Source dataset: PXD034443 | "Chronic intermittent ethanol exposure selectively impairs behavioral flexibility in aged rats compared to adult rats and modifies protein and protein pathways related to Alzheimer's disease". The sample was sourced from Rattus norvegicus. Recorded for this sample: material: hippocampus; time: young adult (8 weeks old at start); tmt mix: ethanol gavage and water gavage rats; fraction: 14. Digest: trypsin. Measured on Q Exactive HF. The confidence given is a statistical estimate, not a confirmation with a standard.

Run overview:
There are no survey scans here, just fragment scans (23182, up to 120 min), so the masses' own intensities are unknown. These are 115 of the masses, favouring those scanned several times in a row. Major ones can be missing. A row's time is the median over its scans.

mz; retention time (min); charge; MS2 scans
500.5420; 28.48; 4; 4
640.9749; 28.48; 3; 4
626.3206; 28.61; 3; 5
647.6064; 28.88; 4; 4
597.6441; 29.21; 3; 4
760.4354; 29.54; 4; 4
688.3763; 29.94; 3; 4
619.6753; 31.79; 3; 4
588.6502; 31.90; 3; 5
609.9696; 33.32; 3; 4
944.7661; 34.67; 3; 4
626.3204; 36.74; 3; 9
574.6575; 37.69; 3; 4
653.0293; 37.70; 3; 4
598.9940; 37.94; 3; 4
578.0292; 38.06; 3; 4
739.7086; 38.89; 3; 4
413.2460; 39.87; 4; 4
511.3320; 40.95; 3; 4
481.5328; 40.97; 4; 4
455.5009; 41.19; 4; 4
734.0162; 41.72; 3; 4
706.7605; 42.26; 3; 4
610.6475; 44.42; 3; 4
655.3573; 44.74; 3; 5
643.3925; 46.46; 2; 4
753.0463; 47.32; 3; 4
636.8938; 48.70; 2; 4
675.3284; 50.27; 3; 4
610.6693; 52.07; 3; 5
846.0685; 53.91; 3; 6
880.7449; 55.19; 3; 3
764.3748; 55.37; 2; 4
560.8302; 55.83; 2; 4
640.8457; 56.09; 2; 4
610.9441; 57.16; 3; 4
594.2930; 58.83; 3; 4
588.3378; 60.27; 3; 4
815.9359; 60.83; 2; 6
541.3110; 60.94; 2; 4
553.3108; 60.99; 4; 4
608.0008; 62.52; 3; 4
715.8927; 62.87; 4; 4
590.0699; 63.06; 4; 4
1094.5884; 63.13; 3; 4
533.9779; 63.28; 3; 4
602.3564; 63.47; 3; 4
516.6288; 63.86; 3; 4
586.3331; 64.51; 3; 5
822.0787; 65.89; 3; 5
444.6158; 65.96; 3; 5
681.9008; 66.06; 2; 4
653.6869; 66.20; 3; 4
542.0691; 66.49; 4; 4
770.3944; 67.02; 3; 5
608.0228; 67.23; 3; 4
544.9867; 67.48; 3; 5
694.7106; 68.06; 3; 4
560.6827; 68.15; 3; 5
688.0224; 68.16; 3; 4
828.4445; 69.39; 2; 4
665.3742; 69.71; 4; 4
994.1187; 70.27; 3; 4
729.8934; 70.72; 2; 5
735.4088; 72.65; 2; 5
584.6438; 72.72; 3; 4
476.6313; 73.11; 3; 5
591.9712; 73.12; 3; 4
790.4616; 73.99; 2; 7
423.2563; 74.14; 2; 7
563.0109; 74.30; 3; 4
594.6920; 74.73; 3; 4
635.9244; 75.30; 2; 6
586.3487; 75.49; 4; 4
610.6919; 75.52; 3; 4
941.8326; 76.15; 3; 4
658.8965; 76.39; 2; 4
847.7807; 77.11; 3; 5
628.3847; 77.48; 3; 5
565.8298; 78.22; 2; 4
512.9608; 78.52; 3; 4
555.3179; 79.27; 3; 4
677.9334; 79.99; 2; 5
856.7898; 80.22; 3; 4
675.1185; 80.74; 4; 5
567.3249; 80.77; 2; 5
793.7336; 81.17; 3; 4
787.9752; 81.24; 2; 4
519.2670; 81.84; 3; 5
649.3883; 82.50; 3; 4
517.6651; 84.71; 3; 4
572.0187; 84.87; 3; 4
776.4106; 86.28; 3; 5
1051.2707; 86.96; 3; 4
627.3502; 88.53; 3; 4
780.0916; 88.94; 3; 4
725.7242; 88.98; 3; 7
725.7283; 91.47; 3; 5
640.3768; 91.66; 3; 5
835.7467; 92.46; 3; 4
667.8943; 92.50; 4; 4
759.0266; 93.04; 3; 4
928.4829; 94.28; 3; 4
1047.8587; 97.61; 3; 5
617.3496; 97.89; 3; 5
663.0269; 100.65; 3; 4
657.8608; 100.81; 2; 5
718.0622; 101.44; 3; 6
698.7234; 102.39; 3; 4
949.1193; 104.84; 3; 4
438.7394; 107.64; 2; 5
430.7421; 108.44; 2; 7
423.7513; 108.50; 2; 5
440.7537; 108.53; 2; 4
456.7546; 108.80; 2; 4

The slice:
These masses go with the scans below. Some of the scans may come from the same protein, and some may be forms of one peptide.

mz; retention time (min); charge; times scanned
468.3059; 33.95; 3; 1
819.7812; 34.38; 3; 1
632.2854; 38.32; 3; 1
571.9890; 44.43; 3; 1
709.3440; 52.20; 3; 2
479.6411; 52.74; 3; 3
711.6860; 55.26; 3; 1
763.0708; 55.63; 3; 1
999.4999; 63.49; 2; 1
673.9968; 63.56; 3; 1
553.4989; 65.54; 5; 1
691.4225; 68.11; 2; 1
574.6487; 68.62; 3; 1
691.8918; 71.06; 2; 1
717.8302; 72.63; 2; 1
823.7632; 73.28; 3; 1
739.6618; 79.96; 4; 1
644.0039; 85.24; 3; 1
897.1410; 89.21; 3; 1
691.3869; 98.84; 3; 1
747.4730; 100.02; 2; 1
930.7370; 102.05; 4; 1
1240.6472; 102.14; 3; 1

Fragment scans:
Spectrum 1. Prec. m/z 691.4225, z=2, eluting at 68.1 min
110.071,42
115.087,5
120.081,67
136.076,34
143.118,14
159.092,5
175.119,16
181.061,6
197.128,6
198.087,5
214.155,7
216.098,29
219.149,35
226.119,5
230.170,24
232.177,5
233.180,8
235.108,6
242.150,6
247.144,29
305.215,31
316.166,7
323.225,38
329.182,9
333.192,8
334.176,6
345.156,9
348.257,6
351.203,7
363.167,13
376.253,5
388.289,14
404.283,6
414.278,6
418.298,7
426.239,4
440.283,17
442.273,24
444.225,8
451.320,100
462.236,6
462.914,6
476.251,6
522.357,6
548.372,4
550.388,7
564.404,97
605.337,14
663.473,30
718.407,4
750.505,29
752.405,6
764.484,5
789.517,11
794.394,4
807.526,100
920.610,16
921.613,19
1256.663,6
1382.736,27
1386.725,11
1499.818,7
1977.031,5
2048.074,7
Sequences that fit:
- VFSQLGSVLK[TMTpro] [0.99]
From: Protein arginine methyltransferase NDUFAF7, mitochondrial (Ndufaf7, Q5XI79)
Peak assignments:
- 120.08: F immonium
- 198.09: internal SQ-H2O
- 214.16: internal QL-CO
- 216.10: internal SQ
- 219.15: a2
- 235.11: internal FS
- 242.15: internal QL
- 247.14: b2
- 305.22: cleaved tag
- 316.17: b3-H2O
- 329.18: internal SQL
- 334.18: b3
- 345.16: internal FSQ-H2O
- 363.17: internal FSQ
- 444.23: b4-H2O
- 451.32: y1
- 462.24: b4
- 476.25: internal FSQL
- 564.40: y2
- 663.47: y3
- 750.51: y4
- 789.52: y5-H2O
- 807.53: y5
- 920.61: y6

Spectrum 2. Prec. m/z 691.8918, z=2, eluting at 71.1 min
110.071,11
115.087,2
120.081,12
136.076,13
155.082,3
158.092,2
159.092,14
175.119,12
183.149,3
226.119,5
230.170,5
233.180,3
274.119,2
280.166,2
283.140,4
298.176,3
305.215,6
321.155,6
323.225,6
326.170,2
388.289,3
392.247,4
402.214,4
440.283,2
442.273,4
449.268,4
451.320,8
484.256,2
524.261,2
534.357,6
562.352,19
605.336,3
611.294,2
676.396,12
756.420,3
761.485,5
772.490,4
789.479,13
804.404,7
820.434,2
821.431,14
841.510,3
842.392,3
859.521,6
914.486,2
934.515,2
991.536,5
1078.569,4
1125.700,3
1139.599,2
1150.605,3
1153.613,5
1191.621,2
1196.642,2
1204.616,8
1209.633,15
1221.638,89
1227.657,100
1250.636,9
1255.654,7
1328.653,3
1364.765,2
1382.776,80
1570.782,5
Sequences that fit:
- [TMTpro]-SGIPISWYR [0.99]
From: Protein arginine methyltransferase NDUFAF7, mitochondrial (Ndufaf7, Q5XI79)
Peak assignments:
- 136.08: Y immonium
- 158.09: y1-NH3
- 159.09: W immonium
- 175.12: y1
- 280.17: internal PIS-H2O
- 298.18: internal PIS
- 305.22: cleaved tag
- 321.16: y2-NH3
- 392.25: b1
- 402.21: y6-H2O++
- 449.27: b2
- 484.26: internal PISW
- 524.26: y3
- 534.36: a3
- 562.35: b3
- 611.29: y4
- 772.49: b5
- 804.40: y6-NH3
- 821.43: y6
- 841.51: b6-H2O
- 859.52: b6
- 934.52: y7
- 991.54: y8
- 1382.78: precursor

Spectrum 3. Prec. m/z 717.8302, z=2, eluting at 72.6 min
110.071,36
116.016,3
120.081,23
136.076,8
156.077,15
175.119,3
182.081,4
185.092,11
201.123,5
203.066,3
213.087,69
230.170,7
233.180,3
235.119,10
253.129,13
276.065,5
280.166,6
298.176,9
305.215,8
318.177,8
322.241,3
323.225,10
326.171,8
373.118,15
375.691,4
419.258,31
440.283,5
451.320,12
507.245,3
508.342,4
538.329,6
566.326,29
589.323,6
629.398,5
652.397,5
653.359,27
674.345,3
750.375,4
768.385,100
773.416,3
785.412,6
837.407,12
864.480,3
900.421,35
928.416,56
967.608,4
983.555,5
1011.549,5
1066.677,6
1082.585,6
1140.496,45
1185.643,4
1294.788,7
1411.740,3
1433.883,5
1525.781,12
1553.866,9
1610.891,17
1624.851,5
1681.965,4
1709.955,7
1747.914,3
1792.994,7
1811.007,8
Sequences that fit:
- [TMTpro]-NFSDC[Carbamidomethyl]PDIY [0.99]
From: Oxysterol-binding protein (Osbpl2, A6KMB6)
Peak assignments:
- 120.08: F immonium
- 136.08: Y immonium
- 182.08: y1
- 185.09: internal PD-CO
- 203.07: internal SD
- 213.09: internal PD
- 276.07: internal DC[Carbamidomethyl]
- 305.22: cleaved tag
- 326.17: internal PDI
- 373.12: internal DC[Carbamidomethyl]P
- 419.26: b1
- 507.25: y4
- 538.33: a2
- 566.33: b2
- 653.36: b3
- 750.38: b4-H2O
- 768.39: b4
- 900.42: a5
- 928.42: b5
- 1140.50: b7

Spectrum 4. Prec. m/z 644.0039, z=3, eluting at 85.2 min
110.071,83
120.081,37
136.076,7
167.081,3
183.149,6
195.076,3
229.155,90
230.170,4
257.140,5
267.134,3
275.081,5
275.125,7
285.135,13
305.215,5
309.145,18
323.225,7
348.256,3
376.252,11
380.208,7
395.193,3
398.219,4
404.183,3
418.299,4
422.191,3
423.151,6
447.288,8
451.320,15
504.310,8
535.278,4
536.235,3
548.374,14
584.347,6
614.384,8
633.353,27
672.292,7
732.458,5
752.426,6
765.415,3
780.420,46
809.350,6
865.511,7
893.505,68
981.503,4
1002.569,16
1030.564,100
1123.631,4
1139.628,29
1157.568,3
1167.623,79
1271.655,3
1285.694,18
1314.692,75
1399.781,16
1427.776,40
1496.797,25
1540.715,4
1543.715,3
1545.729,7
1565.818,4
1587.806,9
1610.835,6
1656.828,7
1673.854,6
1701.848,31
Sequences that fit:
- [TMTpro]-AQEFIHHFLC[Carbamidomethyl]NPL [0.99]
From: Type II inositol 1,4,5-trisphosphate 5-phosphatase (Inpp5b, D4A2N2)
Peak assignments:
- 110.07: H immonium
- 120.08: F immonium
- 229.16: y2
- 257.14: internal HF-CO
- 275.08: internal C[Carbamidomethyl]N
- 275.13: internal HH
- 285.14: internal HF
- 305.22: cleaved tag
- 348.26: a1
- 376.25: b1
- 398.22: internal FIH
- 422.19: internal HHF
- 504.31: b2
- 535.28: internal FIHH
- 633.35: b3
- 752.43: a4
- 780.42: b4
- 865.51: a5
- 893.51: b5
- 1002.57: a6
- 1030.56: b6
- 1139.63: a7
- 1167.62: b7
- 1314.69: b8
- 1399.78: a9
- 1427.78: b9
- 1587.81: b10
- 1673.85: a11
- 1701.85: b11

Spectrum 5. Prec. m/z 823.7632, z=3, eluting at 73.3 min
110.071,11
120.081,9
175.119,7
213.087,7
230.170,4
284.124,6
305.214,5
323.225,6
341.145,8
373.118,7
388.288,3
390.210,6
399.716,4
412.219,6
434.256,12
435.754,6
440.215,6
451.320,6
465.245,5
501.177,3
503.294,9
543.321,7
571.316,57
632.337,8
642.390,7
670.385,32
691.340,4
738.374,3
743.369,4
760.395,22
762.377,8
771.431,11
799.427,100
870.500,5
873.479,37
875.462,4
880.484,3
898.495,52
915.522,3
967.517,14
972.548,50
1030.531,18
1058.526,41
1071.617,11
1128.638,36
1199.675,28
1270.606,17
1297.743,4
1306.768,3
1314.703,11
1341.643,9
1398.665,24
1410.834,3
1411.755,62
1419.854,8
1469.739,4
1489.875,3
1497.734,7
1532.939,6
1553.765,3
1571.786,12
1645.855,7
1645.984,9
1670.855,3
Sequences that fit:
- [TMTpro]-EHVEVC[Carbamidomethyl]PDAGVVIQELSQR [0.99]
From: Protein arginine methyltransferase NDUFAF7, mitochondrial (Ndufaf7, Q5XI79)
Peak assignments:
- 110.07: H immonium
- 175.12: y1
- 213.09: internal PD
- 284.12: internal PDA
- 305.21: cleaved tag
- 341.15: internal PDAG
- 373.12: internal C[Carbamidomethyl]PD
- 390.21: y3
- 434.26: b1
- 440.22: internal PDAGV
- 465.25: internal HVEV
- 503.29: y4
- 543.32: a2
- 571.32: b2
- 632.34: y5
- 642.39: a3
- 670.39: b3
- 743.37: y6-NH3
- 760.40: y6
- 771.43: a4
- 799.43: b4
- 870.50: a5
- 873.48: y7
- 880.48: b5-H2O
- 898.50: b5
- 972.55: y8
- 1030.53: a6
- 1058.53: b6
- 1071.62: y9
- 1128.64: y10
- 1199.68: y11
- 1270.61: b8
- 1314.70: y12
- 1341.64: b9
- 1398.67: b10
- 1411.76: y13
- 1469.74: a11
- 1497.73: b11
- 1553.77: y14-H2O
- 1571.79: y14
- 1670.86: y15

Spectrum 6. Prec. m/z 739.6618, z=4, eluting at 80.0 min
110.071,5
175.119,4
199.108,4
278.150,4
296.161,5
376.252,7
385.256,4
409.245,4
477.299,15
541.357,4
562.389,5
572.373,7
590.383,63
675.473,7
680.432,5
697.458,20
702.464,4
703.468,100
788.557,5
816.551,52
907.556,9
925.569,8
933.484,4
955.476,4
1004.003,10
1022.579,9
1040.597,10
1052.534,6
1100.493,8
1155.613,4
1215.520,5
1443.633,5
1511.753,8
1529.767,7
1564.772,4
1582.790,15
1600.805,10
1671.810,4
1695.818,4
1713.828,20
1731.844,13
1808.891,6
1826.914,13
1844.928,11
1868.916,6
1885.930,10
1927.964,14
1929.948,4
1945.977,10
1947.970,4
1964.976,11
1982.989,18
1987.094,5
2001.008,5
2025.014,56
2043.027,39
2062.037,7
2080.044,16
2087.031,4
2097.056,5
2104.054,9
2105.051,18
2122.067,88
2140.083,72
Sequences that fit:
- [TMTpro]-ATLLLPPTLMAASSEDDIDRRPIR [0.99]
From: Phosphatase and actin regulator 1 (Phactr1, P62024)
Peak assignments:
- 175.12: y1
- 199.11: internal PT
- 278.15: internal PPT-H2O
- 296.16: internal PPT
- 376.25: b1
- 385.26: y3
- 409.25: internal LPPT
- 477.30: b2
- 541.36: y4
- 562.39: a3
- 572.37: b3-H2O
- 590.38: b3
- 675.47: a4
- 680.43: y5-NH3
- 697.46: y5
- 703.47: b4
- 788.56: a5
- 816.55: b5
- 907.56: y7-H2O
- 925.57: y7
- 1022.58: y8-H2O
- 1040.60: y8
- 1155.61: y9
- 1511.75: y13-H2O
- 1529.77: y13
- 1582.79: y14-H2O
- 1600.81: y14
- 1713.83: y15-H2O
- 1731.84: y15
- 1826.91: y16-H2O
- 1844.93: y16
- 1927.96: y17-H2O
- 1945.98: y17
- 2025.01: y18-H2O
- 2043.03: y18
- 2122.07: y19-H2O
- 2140.08: y19

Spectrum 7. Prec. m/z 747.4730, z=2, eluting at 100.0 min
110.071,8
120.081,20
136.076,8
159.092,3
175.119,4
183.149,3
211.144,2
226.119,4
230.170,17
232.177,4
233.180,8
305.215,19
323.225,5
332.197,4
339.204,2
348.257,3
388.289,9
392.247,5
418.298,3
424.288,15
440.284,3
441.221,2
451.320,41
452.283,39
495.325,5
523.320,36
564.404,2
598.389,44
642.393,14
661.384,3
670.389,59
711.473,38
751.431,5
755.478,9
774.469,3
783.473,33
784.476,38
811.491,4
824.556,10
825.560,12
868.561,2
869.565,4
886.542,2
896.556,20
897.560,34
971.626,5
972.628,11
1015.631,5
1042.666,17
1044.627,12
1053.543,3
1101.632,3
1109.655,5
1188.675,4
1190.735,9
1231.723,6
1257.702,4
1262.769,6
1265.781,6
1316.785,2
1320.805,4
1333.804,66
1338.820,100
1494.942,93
Sequences that fit:
- [TMTpro]-FAFLLFK[TMTpro] [0.99]
From: Large ribosomal subunit protein mL38 (Mrpl38, Q5PQN9)
Peak assignments:
- 120.08: F immonium
- 305.22: cleaved tag
- 332.20: internal AFL
- 424.29: a1
- 451.32: y1
- 452.28: b1
- 495.33: a2
- 523.32: b2
- 598.39: y2
- 642.39: a3
- 670.39: b3
- 711.47: y3
- 755.48: a4
- 783.47: b4
- 824.56: y4
- 868.56: a5
- 896.56: b5
- 971.63: y5
- 1042.67: y6

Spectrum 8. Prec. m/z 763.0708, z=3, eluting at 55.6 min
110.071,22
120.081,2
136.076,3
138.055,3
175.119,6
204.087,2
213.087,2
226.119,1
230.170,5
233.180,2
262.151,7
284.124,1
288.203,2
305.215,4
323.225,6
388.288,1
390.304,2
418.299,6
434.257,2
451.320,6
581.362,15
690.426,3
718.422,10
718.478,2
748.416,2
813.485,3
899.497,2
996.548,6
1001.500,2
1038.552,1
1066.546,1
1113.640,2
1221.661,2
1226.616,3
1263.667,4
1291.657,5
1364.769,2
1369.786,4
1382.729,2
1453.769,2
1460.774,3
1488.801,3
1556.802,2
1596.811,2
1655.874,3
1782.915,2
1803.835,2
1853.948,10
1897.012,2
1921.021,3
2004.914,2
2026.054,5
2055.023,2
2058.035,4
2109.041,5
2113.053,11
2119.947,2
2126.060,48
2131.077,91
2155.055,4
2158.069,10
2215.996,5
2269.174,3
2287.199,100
Sequences that fit: no confident match

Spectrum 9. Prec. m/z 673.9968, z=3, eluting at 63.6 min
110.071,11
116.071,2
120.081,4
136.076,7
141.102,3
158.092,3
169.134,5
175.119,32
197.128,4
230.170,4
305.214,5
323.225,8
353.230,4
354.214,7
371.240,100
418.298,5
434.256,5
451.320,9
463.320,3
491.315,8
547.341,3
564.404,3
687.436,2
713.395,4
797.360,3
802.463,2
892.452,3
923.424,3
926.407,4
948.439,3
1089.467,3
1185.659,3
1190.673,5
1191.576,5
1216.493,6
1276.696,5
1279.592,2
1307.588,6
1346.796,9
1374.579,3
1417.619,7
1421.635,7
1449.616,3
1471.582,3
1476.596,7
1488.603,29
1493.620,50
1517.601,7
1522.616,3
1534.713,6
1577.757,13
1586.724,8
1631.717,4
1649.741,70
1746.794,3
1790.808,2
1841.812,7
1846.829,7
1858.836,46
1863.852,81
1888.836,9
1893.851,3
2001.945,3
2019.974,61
Sequences that fit:
- [TMTpro]-EIC[Carbamidomethyl]NAYTELNDPVR and a sodium ion in place of a proton (+21.982 Da), position not fixed by the fragments [0.90]
From: Lysine--tRNA ligase (Kars1, Q5XIM7)
Peak assignments:
- 136.08: Y immonium
- 158.09: y1-NH3
- 175.12: y1
- 305.21: cleaved tag
- 353.23: y3-H2O
- 354.21: y3-NH3
- 371.24: y3
- 434.26: b1
- 547.34: b2
- 713.40: y6
- 892.45: b5
- 948.44: y8-NH3
- 1279.59: a8
- 1307.59: b8
- 1534.71: b10
- 1586.72: y13
- 1631.72: b11-H2O
- 1649.74: b11
- 1746.79: b12
- 2019.97: precursor

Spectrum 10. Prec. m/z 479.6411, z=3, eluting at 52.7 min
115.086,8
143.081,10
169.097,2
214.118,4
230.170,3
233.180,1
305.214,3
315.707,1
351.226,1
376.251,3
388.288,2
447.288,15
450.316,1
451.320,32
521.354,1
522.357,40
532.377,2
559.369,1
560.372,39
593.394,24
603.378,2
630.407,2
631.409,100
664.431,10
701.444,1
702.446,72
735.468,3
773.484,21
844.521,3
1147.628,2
Sequences that fit:
- [TMTpro]-AAIAAAAAAK[TMTpro] [0.99]
From: Large ribosomal subunit protein eL14 (Rpl14, Q63507)
Peak assignments:
- 115.09: internal AA-CO
- 143.08: internal AA
- 214.12: internal AAA
- 305.21: cleaved tag
- 376.25: b1
- 447.29: b2
- 451.32: y1
- 522.36: y2
- 532.38: a3
- 560.37: b3
- 593.39: y3
- 631.41: b4
- 664.43: y4
- 702.45: b5
- 735.47: y5
- 773.48: b6
- 844.52: b7

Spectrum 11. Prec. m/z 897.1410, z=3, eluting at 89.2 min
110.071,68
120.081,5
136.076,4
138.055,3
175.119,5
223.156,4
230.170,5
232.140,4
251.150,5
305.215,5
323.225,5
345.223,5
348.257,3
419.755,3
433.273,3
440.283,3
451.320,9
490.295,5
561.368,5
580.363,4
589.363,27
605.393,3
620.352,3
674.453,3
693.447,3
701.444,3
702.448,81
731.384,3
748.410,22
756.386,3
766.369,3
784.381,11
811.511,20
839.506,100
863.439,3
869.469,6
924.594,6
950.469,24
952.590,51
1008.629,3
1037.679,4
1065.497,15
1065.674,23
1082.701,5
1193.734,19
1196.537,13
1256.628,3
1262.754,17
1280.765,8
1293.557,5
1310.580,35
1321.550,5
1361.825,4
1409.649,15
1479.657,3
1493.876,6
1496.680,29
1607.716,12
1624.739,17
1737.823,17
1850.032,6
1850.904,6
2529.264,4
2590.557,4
Sequences that fit:
- [TMTpro]-QGVLHLLQSVNMDSDQFQLGR [0.99]
From: Unconventional myosin-Ie (Myo1e, Q63356)
Peak assignments:
- 110.07: H immonium
- 120.08: F immonium
- 175.12: y1
- 223.16: internal LH-CO
- 232.14: y2
- 251.15: internal LH
- 305.22: cleaved tag
- 345.22: y3
- 433.27: b1
- 490.30: b2
- 561.37: a3
- 589.36: b3
- 620.35: y5
- 674.45: a4
- 702.45: b4
- 731.38: y6-NH3
- 748.41: y6
- 811.51: a5
- 839.51: b5
- 863.44: y7
- 924.59: a6
- 950.47: y8
- 952.59: b6
- 1037.68: a7
- 1065.50: y9
- 1065.67: b7
- 1193.73: b8
- 1196.54: y10
- 1262.75: b9-H2O
- 1280.77: b9
- 1293.56: y11-NH3
- 1310.58: y11
- 1361.83: b10-H2O
- 1409.65: y12
- 1479.66: y13-NH3
- 1493.88: b11
- 1496.68: y13
- 1607.72: y14-NH3
- 1624.74: y14
- 1737.82: y15
- 1850.90: y16

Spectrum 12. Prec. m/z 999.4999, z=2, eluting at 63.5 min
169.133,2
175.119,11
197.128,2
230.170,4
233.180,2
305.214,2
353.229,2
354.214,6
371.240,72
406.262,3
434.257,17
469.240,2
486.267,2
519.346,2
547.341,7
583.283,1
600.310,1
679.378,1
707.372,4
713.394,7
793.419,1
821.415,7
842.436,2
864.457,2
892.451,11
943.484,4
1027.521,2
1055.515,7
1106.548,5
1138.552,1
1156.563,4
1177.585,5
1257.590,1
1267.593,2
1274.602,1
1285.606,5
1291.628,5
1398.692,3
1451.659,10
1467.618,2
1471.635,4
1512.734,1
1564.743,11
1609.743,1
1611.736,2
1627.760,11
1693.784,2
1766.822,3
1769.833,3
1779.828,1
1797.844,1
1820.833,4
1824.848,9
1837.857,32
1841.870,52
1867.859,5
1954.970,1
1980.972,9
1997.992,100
Against scan 9, this peptide measures about 21.98 Da lighter. Shared peaks include that scan's b1, b2, b5, y1, y3 and y6. Moved by the same mass: scan 9's b8 to 1285.61, b10 to 1512.73, b11 to 1627.76, y13 to 1564.74.
Sequences that fit:
- [TMTpro]-EIC[Carbamidomethyl]NAYTELNDPVR [0.99]
From: Lysine--tRNA ligase (Kars1, Q5XIM7)
Peak assignments:
- 169.13: internal PV-CO
- 175.12: y1
- 197.13: internal PV
- 305.21: cleaved tag
- 353.23: y3-H2O
- 354.21: y3-NH3
- 371.24: y3
- 406.26: a1
- 434.26: b1
- 469.24: y4-NH3
- 486.27: y4
- 519.35: a2
- 547.34: b2
- 583.28: y5-NH3
- 600.31: y5
- 679.38: a3
- 707.37: b3
- 713.39: y6
- 793.42: a4
- 821.42: b4
- 842.44: y7
- 864.46: a5
- 892.45: b5
- 943.48: y8
- 1027.52: a6
- 1055.52: b6
- 1106.55: y9
- 1138.55: b7-H2O
- 1156.56: b7
- 1177.59: y10
- 1267.59: b8-H2O
- 1274.60: y11-NH3
- 1285.61: b8
- 1291.63: y11
- 1398.69: b9
- 1451.66: y12
- 1512.73: b10
- 1564.74: y13
- 1609.74: b11-H2O
- 1627.76: b11
- 1997.99: precursor

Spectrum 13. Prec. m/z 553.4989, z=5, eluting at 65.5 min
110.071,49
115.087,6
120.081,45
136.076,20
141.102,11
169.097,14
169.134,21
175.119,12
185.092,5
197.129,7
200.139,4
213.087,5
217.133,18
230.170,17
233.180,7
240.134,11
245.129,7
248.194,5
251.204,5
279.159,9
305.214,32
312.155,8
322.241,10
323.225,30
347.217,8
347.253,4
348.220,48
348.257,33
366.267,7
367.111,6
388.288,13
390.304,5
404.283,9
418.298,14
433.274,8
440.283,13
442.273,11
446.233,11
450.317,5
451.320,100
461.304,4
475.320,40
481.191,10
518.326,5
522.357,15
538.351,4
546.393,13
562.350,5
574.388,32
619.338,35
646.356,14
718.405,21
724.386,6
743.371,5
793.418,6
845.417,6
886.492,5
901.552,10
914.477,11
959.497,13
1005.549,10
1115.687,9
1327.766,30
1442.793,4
Sequences that fit:
- [TMTpro]-QADVPAAVTDAAATTPAAEDAAK[TMTpro] [0.90]
From: Neuromodulin (Gap43, P07936)
Peak assignments:
- 240.13: internal PAA
- 305.21: cleaved tag
- 312.16: internal DVP
- 433.27: b1
- 451.32: y1
- 522.36: y2
- 619.34: b3
- 718.41: b4
- 886.49: b6

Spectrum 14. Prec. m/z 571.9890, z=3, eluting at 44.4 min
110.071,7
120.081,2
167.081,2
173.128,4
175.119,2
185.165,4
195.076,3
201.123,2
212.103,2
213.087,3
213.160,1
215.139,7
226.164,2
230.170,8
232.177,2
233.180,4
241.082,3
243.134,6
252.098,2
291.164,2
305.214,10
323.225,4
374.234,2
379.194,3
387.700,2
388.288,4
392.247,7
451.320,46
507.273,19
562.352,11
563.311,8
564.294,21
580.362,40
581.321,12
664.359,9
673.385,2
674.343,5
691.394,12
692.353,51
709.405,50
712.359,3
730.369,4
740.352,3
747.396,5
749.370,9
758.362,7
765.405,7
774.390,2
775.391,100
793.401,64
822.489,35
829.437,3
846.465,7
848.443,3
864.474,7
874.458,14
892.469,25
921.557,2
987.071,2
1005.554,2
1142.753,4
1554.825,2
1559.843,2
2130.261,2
Sequences that fit:
- [TMTpro]-SN[Deamidated]GQTVIEEK[TMTpro] [0.99]
From: Rho guanine nucleotide exchange factor 7 (Arhgef7, A0A8I6AP31)
Peak assignments:
- 173.13: internal TV-CO
- 185.17: internal VI-CO
- 201.12: internal TV
- 213.16: internal VI
- 215.14: internal IE-CO
- 226.16: y1++
- 243.13: internal IE
- 305.21: cleaved tag
- 392.25: b1
- 451.32: y1
- 507.27: b2
- 562.35: y2-H2O
- 564.29: b3
- 580.36: y2
- 664.36: a4
- 674.34: b4-H2O
- 691.39: y3-H2O
- 692.35: b4
- 709.41: y3
- 765.41: a5
- 775.39: b5-H2O
- 793.40: b5
- 822.49: y4
- 864.47: a6
- 874.46: b6-H2O
- 892.47: b6
- 921.56: y5
- 1005.55: b7

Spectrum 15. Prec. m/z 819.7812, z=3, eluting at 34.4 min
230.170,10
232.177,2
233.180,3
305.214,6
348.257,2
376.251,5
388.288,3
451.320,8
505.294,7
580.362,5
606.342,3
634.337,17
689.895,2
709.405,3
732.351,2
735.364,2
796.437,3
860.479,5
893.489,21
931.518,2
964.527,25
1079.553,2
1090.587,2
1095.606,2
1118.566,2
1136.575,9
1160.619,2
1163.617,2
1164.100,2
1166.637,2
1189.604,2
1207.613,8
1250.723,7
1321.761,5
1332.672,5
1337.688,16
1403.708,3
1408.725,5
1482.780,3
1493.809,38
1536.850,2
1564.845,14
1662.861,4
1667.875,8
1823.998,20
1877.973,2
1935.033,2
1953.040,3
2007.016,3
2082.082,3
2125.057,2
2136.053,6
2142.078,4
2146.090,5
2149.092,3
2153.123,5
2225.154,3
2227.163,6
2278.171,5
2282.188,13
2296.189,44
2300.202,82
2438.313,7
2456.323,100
Sequences that fit:
- [TMTpro]-AEEPSK[TMTpro]AGDAPSEEK[TMTpro] [0.99]
From: Neuromodulin (Gap43, P07936)
Peak assignments:
- 305.21: cleaved tag
- 348.26: a1
- 376.25: b1
- 451.32: y1
- 505.29: b2
- 580.36: y2
- 606.34: a3
- 634.34: b3
- 689.90: b8++
- 709.41: y3
- 796.44: y4
- 860.48: internal PSK[TMTpro]AGD
- 893.49: y5
- 964.53: y6
- 1079.55: y7
- 1118.57: y8-H2O
- 1136.58: y8
- 1189.60: y9-H2O
- 1207.61: y9
- 1250.72: b6
- 1321.76: b7
- 1493.81: b9
- 1536.85: a10
- 1564.85: b10
- 1824.00: y12
- 1877.97: b13
- 1935.03: y13-H2O
- 1953.04: y13
- 2007.02: b14
- 2082.08: y14

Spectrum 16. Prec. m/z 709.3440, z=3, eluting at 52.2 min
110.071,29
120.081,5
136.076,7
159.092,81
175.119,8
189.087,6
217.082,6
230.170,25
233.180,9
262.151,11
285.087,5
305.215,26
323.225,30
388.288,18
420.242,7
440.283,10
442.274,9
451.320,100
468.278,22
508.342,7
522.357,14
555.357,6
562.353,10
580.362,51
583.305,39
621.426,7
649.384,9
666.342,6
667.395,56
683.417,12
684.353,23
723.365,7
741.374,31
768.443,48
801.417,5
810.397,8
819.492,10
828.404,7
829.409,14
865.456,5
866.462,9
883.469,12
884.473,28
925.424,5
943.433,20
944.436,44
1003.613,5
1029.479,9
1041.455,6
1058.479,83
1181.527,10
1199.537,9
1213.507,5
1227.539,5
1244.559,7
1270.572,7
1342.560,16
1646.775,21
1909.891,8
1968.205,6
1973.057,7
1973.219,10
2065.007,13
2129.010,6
Sequences that fit:
- [TMTpro]-YDTGSDNWDTSEK[TMTpro] [0.99]
From: Type II inositol 1,4,5-trisphosphate 5-phosphatase (Inpp5b, D4A2N2)
Peak assignments:
- 136.08: Y immonium
- 159.09: W immonium
- 189.09: internal TS
- 217.08: internal DT
- 305.22: cleaved tag
- 440.28: a1
- 451.32: y1
- 468.28: b1
- 562.35: y2-H2O
- 580.36: y2
- 583.31: b2
- 649.38: y3-H2O
- 666.34: b3-H2O
- 667.40: y3
- 684.35: b3
- 723.37: b4-H2O
- 741.37: b4
- 768.44: y4
- 810.40: b5-H2O
- 828.40: b5
- 865.46: y5-H2O
- 883.47: y5
- 925.42: b6-H2O
- 943.43: b6

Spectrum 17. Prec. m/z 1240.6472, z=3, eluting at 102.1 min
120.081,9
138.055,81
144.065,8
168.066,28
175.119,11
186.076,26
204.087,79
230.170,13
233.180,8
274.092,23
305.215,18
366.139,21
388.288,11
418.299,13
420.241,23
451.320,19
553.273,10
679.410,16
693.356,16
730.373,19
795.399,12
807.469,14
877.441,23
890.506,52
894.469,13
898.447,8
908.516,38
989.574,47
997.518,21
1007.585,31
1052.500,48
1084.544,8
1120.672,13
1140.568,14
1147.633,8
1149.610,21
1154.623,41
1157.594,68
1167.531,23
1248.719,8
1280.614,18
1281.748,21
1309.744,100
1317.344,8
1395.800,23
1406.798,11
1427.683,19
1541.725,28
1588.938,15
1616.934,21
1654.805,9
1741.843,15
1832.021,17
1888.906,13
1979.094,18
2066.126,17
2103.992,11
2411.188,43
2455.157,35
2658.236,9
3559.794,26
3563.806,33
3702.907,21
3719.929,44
Sequences that fit:
- [TMTpro]-DYFFK[TMTpro]PPISQFSLNFLDQELEQSYR [0.99]
From: Adenylate cyclase type 9 (Adcy9, M0R5U4)
Peak assignments:
- 120.08: F immonium
- 175.12: y1
- 305.22: cleaved tag
- 420.24: b1
- 553.27: y4
- 730.37: b3
- 795.40: y6
- 877.44: b4
- 890.51: internal YFFK[TMTpro]
- 997.52: y22+++
- 1052.50: y8
- 1167.53: y9
- 1280.61: y10
- 1281.75: a5
- 1309.74: b5
- 1406.80: b6
- 1427.68: y11
- 1541.73: y12
- 1588.94: a8
- 1616.93: b8
- 1654.81: y13
- 1741.84: y14
- 1832.02: b10
- 1888.91: y15
- 1979.09: b11
- 2066.13: b12
- 2103.99: y17
- 2411.19: y20
- 3719.93: precursor

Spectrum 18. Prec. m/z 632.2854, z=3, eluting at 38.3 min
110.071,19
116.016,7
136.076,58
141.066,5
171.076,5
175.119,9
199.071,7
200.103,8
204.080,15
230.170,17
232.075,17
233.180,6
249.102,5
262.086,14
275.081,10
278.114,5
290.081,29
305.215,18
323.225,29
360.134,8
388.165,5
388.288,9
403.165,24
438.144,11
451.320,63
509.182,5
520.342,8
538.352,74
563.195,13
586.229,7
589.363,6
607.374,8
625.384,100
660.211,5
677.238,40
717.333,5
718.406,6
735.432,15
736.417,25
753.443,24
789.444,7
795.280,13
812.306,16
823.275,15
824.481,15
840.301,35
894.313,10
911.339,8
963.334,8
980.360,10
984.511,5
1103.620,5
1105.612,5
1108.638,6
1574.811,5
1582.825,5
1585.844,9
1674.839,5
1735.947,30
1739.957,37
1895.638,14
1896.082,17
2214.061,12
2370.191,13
Sequences that fit:
- C[Carbamidomethyl]ELC[Carbamidomethyl]NYAC[Carbamidomethyl]AQSSK[TMTpro] [0.99]
From: BCL11 transcription factor B (Bcl11b, A0A0G2JTB3)
Peak assignments:
- 136.08: Y immonium
- 200.10: internal AQ
- 204.08: internal AC[Carbamidomethyl]-CO
- 232.08: internal AC[Carbamidomethyl]
- 262.09: a2
- 275.08: internal C[Carbamidomethyl]N
- 278.11: internal NY
- 290.08: b2
- 305.22: cleaved tag
- 360.13: internal C[Carbamidomethyl]AQ
- 388.17: internal LC[Carbamidomethyl]N
- 403.17: b3
- 438.14: internal C[Carbamidomethyl]NY
- 451.32: y1
- 509.18: internal C[Carbamidomethyl]NYA
- 520.34: y2-H2O
- 538.35: y2
- 563.20: b4
- 607.37: y3-H2O
- 625.38: y3
- 660.21: b5-NH3
- 677.24: b5
- 735.43: y4-H2O
- 736.42: y4-NH3
- 753.44: y4
- 812.31: a6
- 823.28: b6-NH3
- 824.48: y5
- 840.30: b6
- 894.31: b7-NH3
- 911.34: b7
- 984.51: y6

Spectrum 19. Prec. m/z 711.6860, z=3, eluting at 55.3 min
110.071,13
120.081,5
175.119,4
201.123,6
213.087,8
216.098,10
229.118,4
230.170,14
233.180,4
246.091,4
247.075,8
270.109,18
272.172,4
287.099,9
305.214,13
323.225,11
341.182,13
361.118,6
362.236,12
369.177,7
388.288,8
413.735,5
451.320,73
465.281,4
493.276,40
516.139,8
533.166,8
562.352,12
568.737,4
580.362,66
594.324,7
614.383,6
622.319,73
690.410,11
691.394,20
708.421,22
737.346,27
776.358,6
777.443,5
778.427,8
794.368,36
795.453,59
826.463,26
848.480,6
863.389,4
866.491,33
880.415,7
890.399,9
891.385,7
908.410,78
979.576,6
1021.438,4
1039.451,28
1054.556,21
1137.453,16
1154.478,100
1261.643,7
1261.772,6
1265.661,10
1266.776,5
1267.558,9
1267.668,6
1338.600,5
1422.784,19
Sequences that fit:
- [TMTpro]-GMEN[Deamidated]GNMDLASQEK[TMTpro] [0.99]
From: Oxysterol-binding protein (Osbpl2, A6KMB6)
Peak assignments:
- 201.12: internal DL-CO
- 216.10: internal SQ
- 229.12: internal DL
- 246.09: internal NM
- 247.08: internal MD
- 287.10: internal N[Deamidated]GN
- 305.21: cleaved tag
- 361.12: internal NMD
- 362.24: b1
- 451.32: y1
- 465.28: a2
- 493.28: b2
- 562.35: y2-H2O
- 580.36: y2
- 594.32: a3
- 622.32: b3
- 690.41: y3-H2O
- 691.39: y3-NH3
- 708.42: y3
- 737.35: b4
- 776.36: b5-H2O
- 777.44: y4-H2O
- 778.43: y4-NH3
- 794.37: b5
- 795.45: y4
- 848.48: y5-H2O
- 866.49: y5
- 880.42: a6
- 890.40: b6-H2O
- 891.39: b6-NH3
- 908.41: b6
- 979.58: y6
- 1021.44: b7-H2O
- 1039.45: b7
- 1137.45: b8-NH3
- 1154.48: b8
- 1267.56: b9
- 1338.60: b10

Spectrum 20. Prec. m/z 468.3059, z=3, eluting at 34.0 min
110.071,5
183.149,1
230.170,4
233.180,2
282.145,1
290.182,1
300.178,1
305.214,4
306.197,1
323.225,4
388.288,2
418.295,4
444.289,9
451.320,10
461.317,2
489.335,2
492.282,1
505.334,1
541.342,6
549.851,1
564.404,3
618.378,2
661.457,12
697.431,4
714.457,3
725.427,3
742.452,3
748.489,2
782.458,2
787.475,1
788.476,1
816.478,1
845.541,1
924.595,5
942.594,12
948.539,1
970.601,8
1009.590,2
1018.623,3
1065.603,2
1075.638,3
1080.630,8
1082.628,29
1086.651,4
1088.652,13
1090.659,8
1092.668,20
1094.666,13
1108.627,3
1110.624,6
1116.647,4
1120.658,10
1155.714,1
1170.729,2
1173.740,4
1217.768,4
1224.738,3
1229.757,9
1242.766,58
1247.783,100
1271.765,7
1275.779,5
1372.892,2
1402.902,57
Sequences that fit:
- [TMTpro]-RPPSPIK[TMTpro] [0.80]
- [TMTpro]-RPPSPLK[TMTpro] [0.10]
From: Ubiquitin-like modifier activating enzyme 6 (Uba6, A0ABK0LTY5)
Peak assignments, taking the likeliest candidate:
- 305.21: cleaved tag
- 451.32: y1
- 461.32: b1
- 541.34: b2-NH3
- 564.40: y2
- 661.46: y3
- 714.46: a4
- 725.43: b4-NH3
- 742.45: b4
- 748.49: y4
- 845.54: y5
- 942.59: y6
- 1402.90: precursor

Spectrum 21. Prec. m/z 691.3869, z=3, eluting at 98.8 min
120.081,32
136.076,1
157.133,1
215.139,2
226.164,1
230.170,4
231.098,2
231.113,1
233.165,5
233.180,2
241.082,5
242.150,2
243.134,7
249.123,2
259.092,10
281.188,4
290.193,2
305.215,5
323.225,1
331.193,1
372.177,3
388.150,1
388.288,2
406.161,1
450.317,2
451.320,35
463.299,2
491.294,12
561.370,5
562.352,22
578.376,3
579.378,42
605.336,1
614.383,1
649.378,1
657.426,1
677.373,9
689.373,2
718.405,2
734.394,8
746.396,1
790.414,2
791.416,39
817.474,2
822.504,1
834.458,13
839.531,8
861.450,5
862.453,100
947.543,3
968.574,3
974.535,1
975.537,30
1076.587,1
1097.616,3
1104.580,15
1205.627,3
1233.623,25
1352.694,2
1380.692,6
Sequences that fit:
- [TMTpro]-WWGGAIEEFIQK[TMTpro] [0.99]
From: Phospholipase D1 (Pld1, P70496)
Peak assignments:
- 120.08: F immonium
- 215.14: internal IE-CO
- 226.16: y1++
- 231.10: internal EE-CO
- 241.08: internal EE-H2O
- 242.15: internal IQ
- 243.13: internal IE
- 259.09: internal EE
- 290.19: y2++
- 305.22: cleaved tag
- 372.18: internal IEE
- 388.15: internal EEF-H2O
- 406.16: internal EEF
- 451.32: y1
- 463.30: a1
- 491.29: b1
- 561.37: y2-H2O
- 562.35: y2-NH3
- 579.38: y2
- 649.38: a2
- 677.37: b2
- 734.39: b3
- 791.42: b4
- 822.50: y4-NH3
- 834.46: a5
- 839.53: y4
- 862.45: b5
- 947.54: a6
- 968.57: y5
- 975.54: b6
- 1076.59: a7
- 1097.62: y6
- 1104.58: b7
- 1205.63: a8
- 1233.62: b8
- 1352.69: a9
- 1380.69: b9

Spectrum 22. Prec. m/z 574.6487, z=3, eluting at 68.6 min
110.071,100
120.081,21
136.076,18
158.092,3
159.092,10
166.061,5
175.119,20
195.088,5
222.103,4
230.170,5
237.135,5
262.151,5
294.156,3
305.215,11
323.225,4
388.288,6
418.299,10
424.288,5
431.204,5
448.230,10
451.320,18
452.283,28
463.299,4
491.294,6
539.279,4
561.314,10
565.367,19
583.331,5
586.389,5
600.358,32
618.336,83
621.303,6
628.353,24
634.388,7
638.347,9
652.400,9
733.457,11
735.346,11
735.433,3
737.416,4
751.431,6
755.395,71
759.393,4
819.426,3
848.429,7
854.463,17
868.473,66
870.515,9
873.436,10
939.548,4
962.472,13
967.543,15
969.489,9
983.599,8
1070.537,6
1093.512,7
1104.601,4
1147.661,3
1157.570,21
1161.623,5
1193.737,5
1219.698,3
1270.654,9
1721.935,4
Sequences that fit:
- [TMTpro]-FISTDVHGIWSR [0.99]
From: Ubiquitin-like modifier activating enzyme 6 (Uba6, A0ABK0LTY5)
Peak assignments:
- 110.07: H immonium
- 120.08: F immonium
- 158.09: y1-NH3
- 159.09: W immonium
- 175.12: y1
- 195.09: internal HG
- 237.14: internal VH
- 262.15: y2
- 294.16: internal VHG
- 305.22: cleaved tag
- 424.29: a1
- 431.20: y3-NH3
- 448.23: y3
- 452.28: b1
- 561.31: y4
- 565.37: b2
- 618.34: y5
- 634.39: b3-H2O
- 652.40: b3
- 735.43: b4-H2O
- 755.40: y6
- 854.46: y7
- 868.47: b5
- 939.55: a6
- 967.54: b6
- 969.49: y8
- 1070.54: y9
- 1104.60: b7
- 1157.57: y10
- 1161.62: b8
- 1270.65: y11
- 1721.94: precursor

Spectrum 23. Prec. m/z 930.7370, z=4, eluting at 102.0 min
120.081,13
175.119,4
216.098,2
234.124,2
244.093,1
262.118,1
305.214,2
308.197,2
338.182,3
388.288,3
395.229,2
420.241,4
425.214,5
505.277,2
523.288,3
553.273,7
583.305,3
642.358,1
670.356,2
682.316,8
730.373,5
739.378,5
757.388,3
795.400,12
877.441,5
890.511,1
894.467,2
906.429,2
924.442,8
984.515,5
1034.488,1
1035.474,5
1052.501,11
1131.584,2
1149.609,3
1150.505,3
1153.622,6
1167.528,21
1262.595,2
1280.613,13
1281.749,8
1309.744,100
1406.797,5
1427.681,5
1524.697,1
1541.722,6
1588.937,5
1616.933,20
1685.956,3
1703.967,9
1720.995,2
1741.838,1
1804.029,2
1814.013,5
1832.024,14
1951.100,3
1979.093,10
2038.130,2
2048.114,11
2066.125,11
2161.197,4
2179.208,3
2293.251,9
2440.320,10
Same neutral mass as scan 17, in a different charge state and at about the same time. Shared peaks include that scan's y4, y6, y8, y9, y10, y11, y12 and y14.
Sequences that fit:
- [TMTpro]-DYFFK[TMTpro]PPISQFSLNFLDQELEQSYR [0.99]
From: Adenylate cyclase type 9 (Adcy9, M0R5U4)
Peak assignments:
- 120.08: F immonium
- 175.12: y1
- 216.10: internal SQ
- 234.12: internal NF-CO
- 244.09: internal DQ
- 262.12: internal NF
- 305.21: cleaved tag
- 308.20: internal PPI
- 338.18: y2
- 395.23: internal PPIS
- 420.24: b1
- 425.21: y3
- 523.29: internal PPISQ
- 553.27: y4
- 583.31: b2
- 670.36: internal PPISQF
- 682.32: y5
- 730.37: b3
- 795.40: y6
- 877.44: b4
- 890.51: internal YFFK[TMTpro]
- 906.43: y7-H2O
- 924.44: y7
- 1034.49: y8-H2O
- 1035.47: y8-NH3
- 1052.50: y8
- 1150.51: y9-NH3
- 1167.53: y9
- 1262.60: y10-H2O
- 1280.61: y10
- 1281.75: a5
- 1309.74: b5
- 1406.80: b6
- 1427.68: y11
- 1524.70: y12-NH3
- 1541.72: y12
- 1588.94: a8
- 1616.93: b8
- 1685.96: b9-H2O
- 1703.97: b9
- 1741.84: y14
- 1804.03: a10
- 1814.01: b10-H2O
- 1832.02: b10
- 1951.10: a11
- 1979.09: b11
- 2038.13: a12
- 2048.11: b12-H2O
- 2066.13: b12
- 2161.20: b13-H2O
- 2179.21: b13
- 2293.25: b14
- 2440.32: b15

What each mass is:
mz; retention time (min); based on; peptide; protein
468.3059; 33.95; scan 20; [TMTpro]-RPPSPIK[TMTpro] (I or L uncertain); Uba6
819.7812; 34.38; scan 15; [TMTpro]-AEEPSK[TMTpro]AGDAPSEEK[TMTpro]; Gap43
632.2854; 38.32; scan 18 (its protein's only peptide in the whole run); C[Carbamidomethyl]ELC[Carbamidomethyl]NYAC[Carbamidomethyl]AQSSK[TMTpro]; Bcl11b (rests on one peptide)
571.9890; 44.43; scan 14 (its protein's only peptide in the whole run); [TMTpro]-SN[Deamidated]GQTVIEEK[TMTpro]; Arhgef7 (rests on one peptide)
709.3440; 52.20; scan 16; [TMTpro]-YDTGSDNWDTSEK[TMTpro]; Inpp5b
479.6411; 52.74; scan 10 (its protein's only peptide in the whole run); [TMTpro]-AAIAAAAAAK[TMTpro]; Rpl14 (rests on one peptide)
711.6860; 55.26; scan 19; [TMTpro]-GMEN[Deamidated]GNMDLASQEK[TMTpro]; Osbpl2
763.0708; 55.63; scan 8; unlabelled; -
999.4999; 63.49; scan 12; [TMTpro]-EIC[Carbamidomethyl]NAYTELNDPVR; Kars1
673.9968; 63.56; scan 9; [TMTpro]-EIC[Carbamidomethyl]NAYTELNDPVR with a sodium ion in place of a proton (+21.982 Da) (unlocalised); Kars1
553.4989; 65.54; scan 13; [TMTpro]-QADVPAAVTDAAATTPAAEDAAK[TMTpro]; Gap43
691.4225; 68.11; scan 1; VFSQLGSVLK[TMTpro]; Ndufaf7
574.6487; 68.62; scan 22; [TMTpro]-FISTDVHGIWSR; Uba6
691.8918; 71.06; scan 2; [TMTpro]-SGIPISWYR; Ndufaf7
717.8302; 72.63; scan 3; [TMTpro]-NFSDC[Carbamidomethyl]PDIY; Osbpl2
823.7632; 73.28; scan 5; [TMTpro]-EHVEVC[Carbamidomethyl]PDAGVVIQELSQR; Ndufaf7
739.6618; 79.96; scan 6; [TMTpro]-ATLLLPPTLMAASSEDDIDRRPIR; Phactr1
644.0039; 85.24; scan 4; [TMTpro]-AQEFIHHFLC[Carbamidomethyl]NPL; Inpp5b
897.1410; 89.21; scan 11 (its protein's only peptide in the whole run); [TMTpro]-QGVLHLLQSVNMDSDQFQLGR; Myo1e (rests on one peptide)
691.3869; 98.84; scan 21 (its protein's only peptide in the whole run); [TMTpro]-WWGGAIEEFIQK[TMTpro]; Pld1 (rests on one peptide)
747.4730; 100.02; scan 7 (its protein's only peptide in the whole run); [TMTpro]-FAFLLFK[TMTpro]; Mrpl38 (rests on one peptide)
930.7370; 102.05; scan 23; [TMTpro]-DYFFK[TMTpro]PPISQFSLNFLDQELEQSYR; Adcy9
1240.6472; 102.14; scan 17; [TMTpro]-DYFFK[TMTpro]PPISQFSLNFLDQELEQSYR; Adcy9

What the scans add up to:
- Scans 1, 2 and 5: 3 peptides of Protein arginine methyltransferase NDUFAF7, mitochondrial (Ndufaf7, Q5XI79). These scans cover residues 132-141, 187-195 and 265-283 of its 436 residues.
- Scans 3 and 19: 2 peptides of Oxysterol-binding protein (Osbpl2, A6KMB6). These scans cover residues 413-426 and 475-483 of its 483 residues.
- Scans 4 and 16: 2 peptides of Type II inositol 1,4,5-trisphosphate 5-phosphatase (Inpp5b, D4A2N2). These scans cover residues 587-599 and 984-996 of its 996 residues.
- Scans 13 and 15: 2 peptides of Neuromodulin (Gap43, P07936). These scans cover residues 99-113 and 158-180 of its 226 residues.
- Scans 20 and 22: 2 peptides of Ubiquitin-like modifier activating enzyme 6 (Uba6, A0ABK0LTY5). These scans cover residues 447-458 and 1004-1010 of its 1317 residues.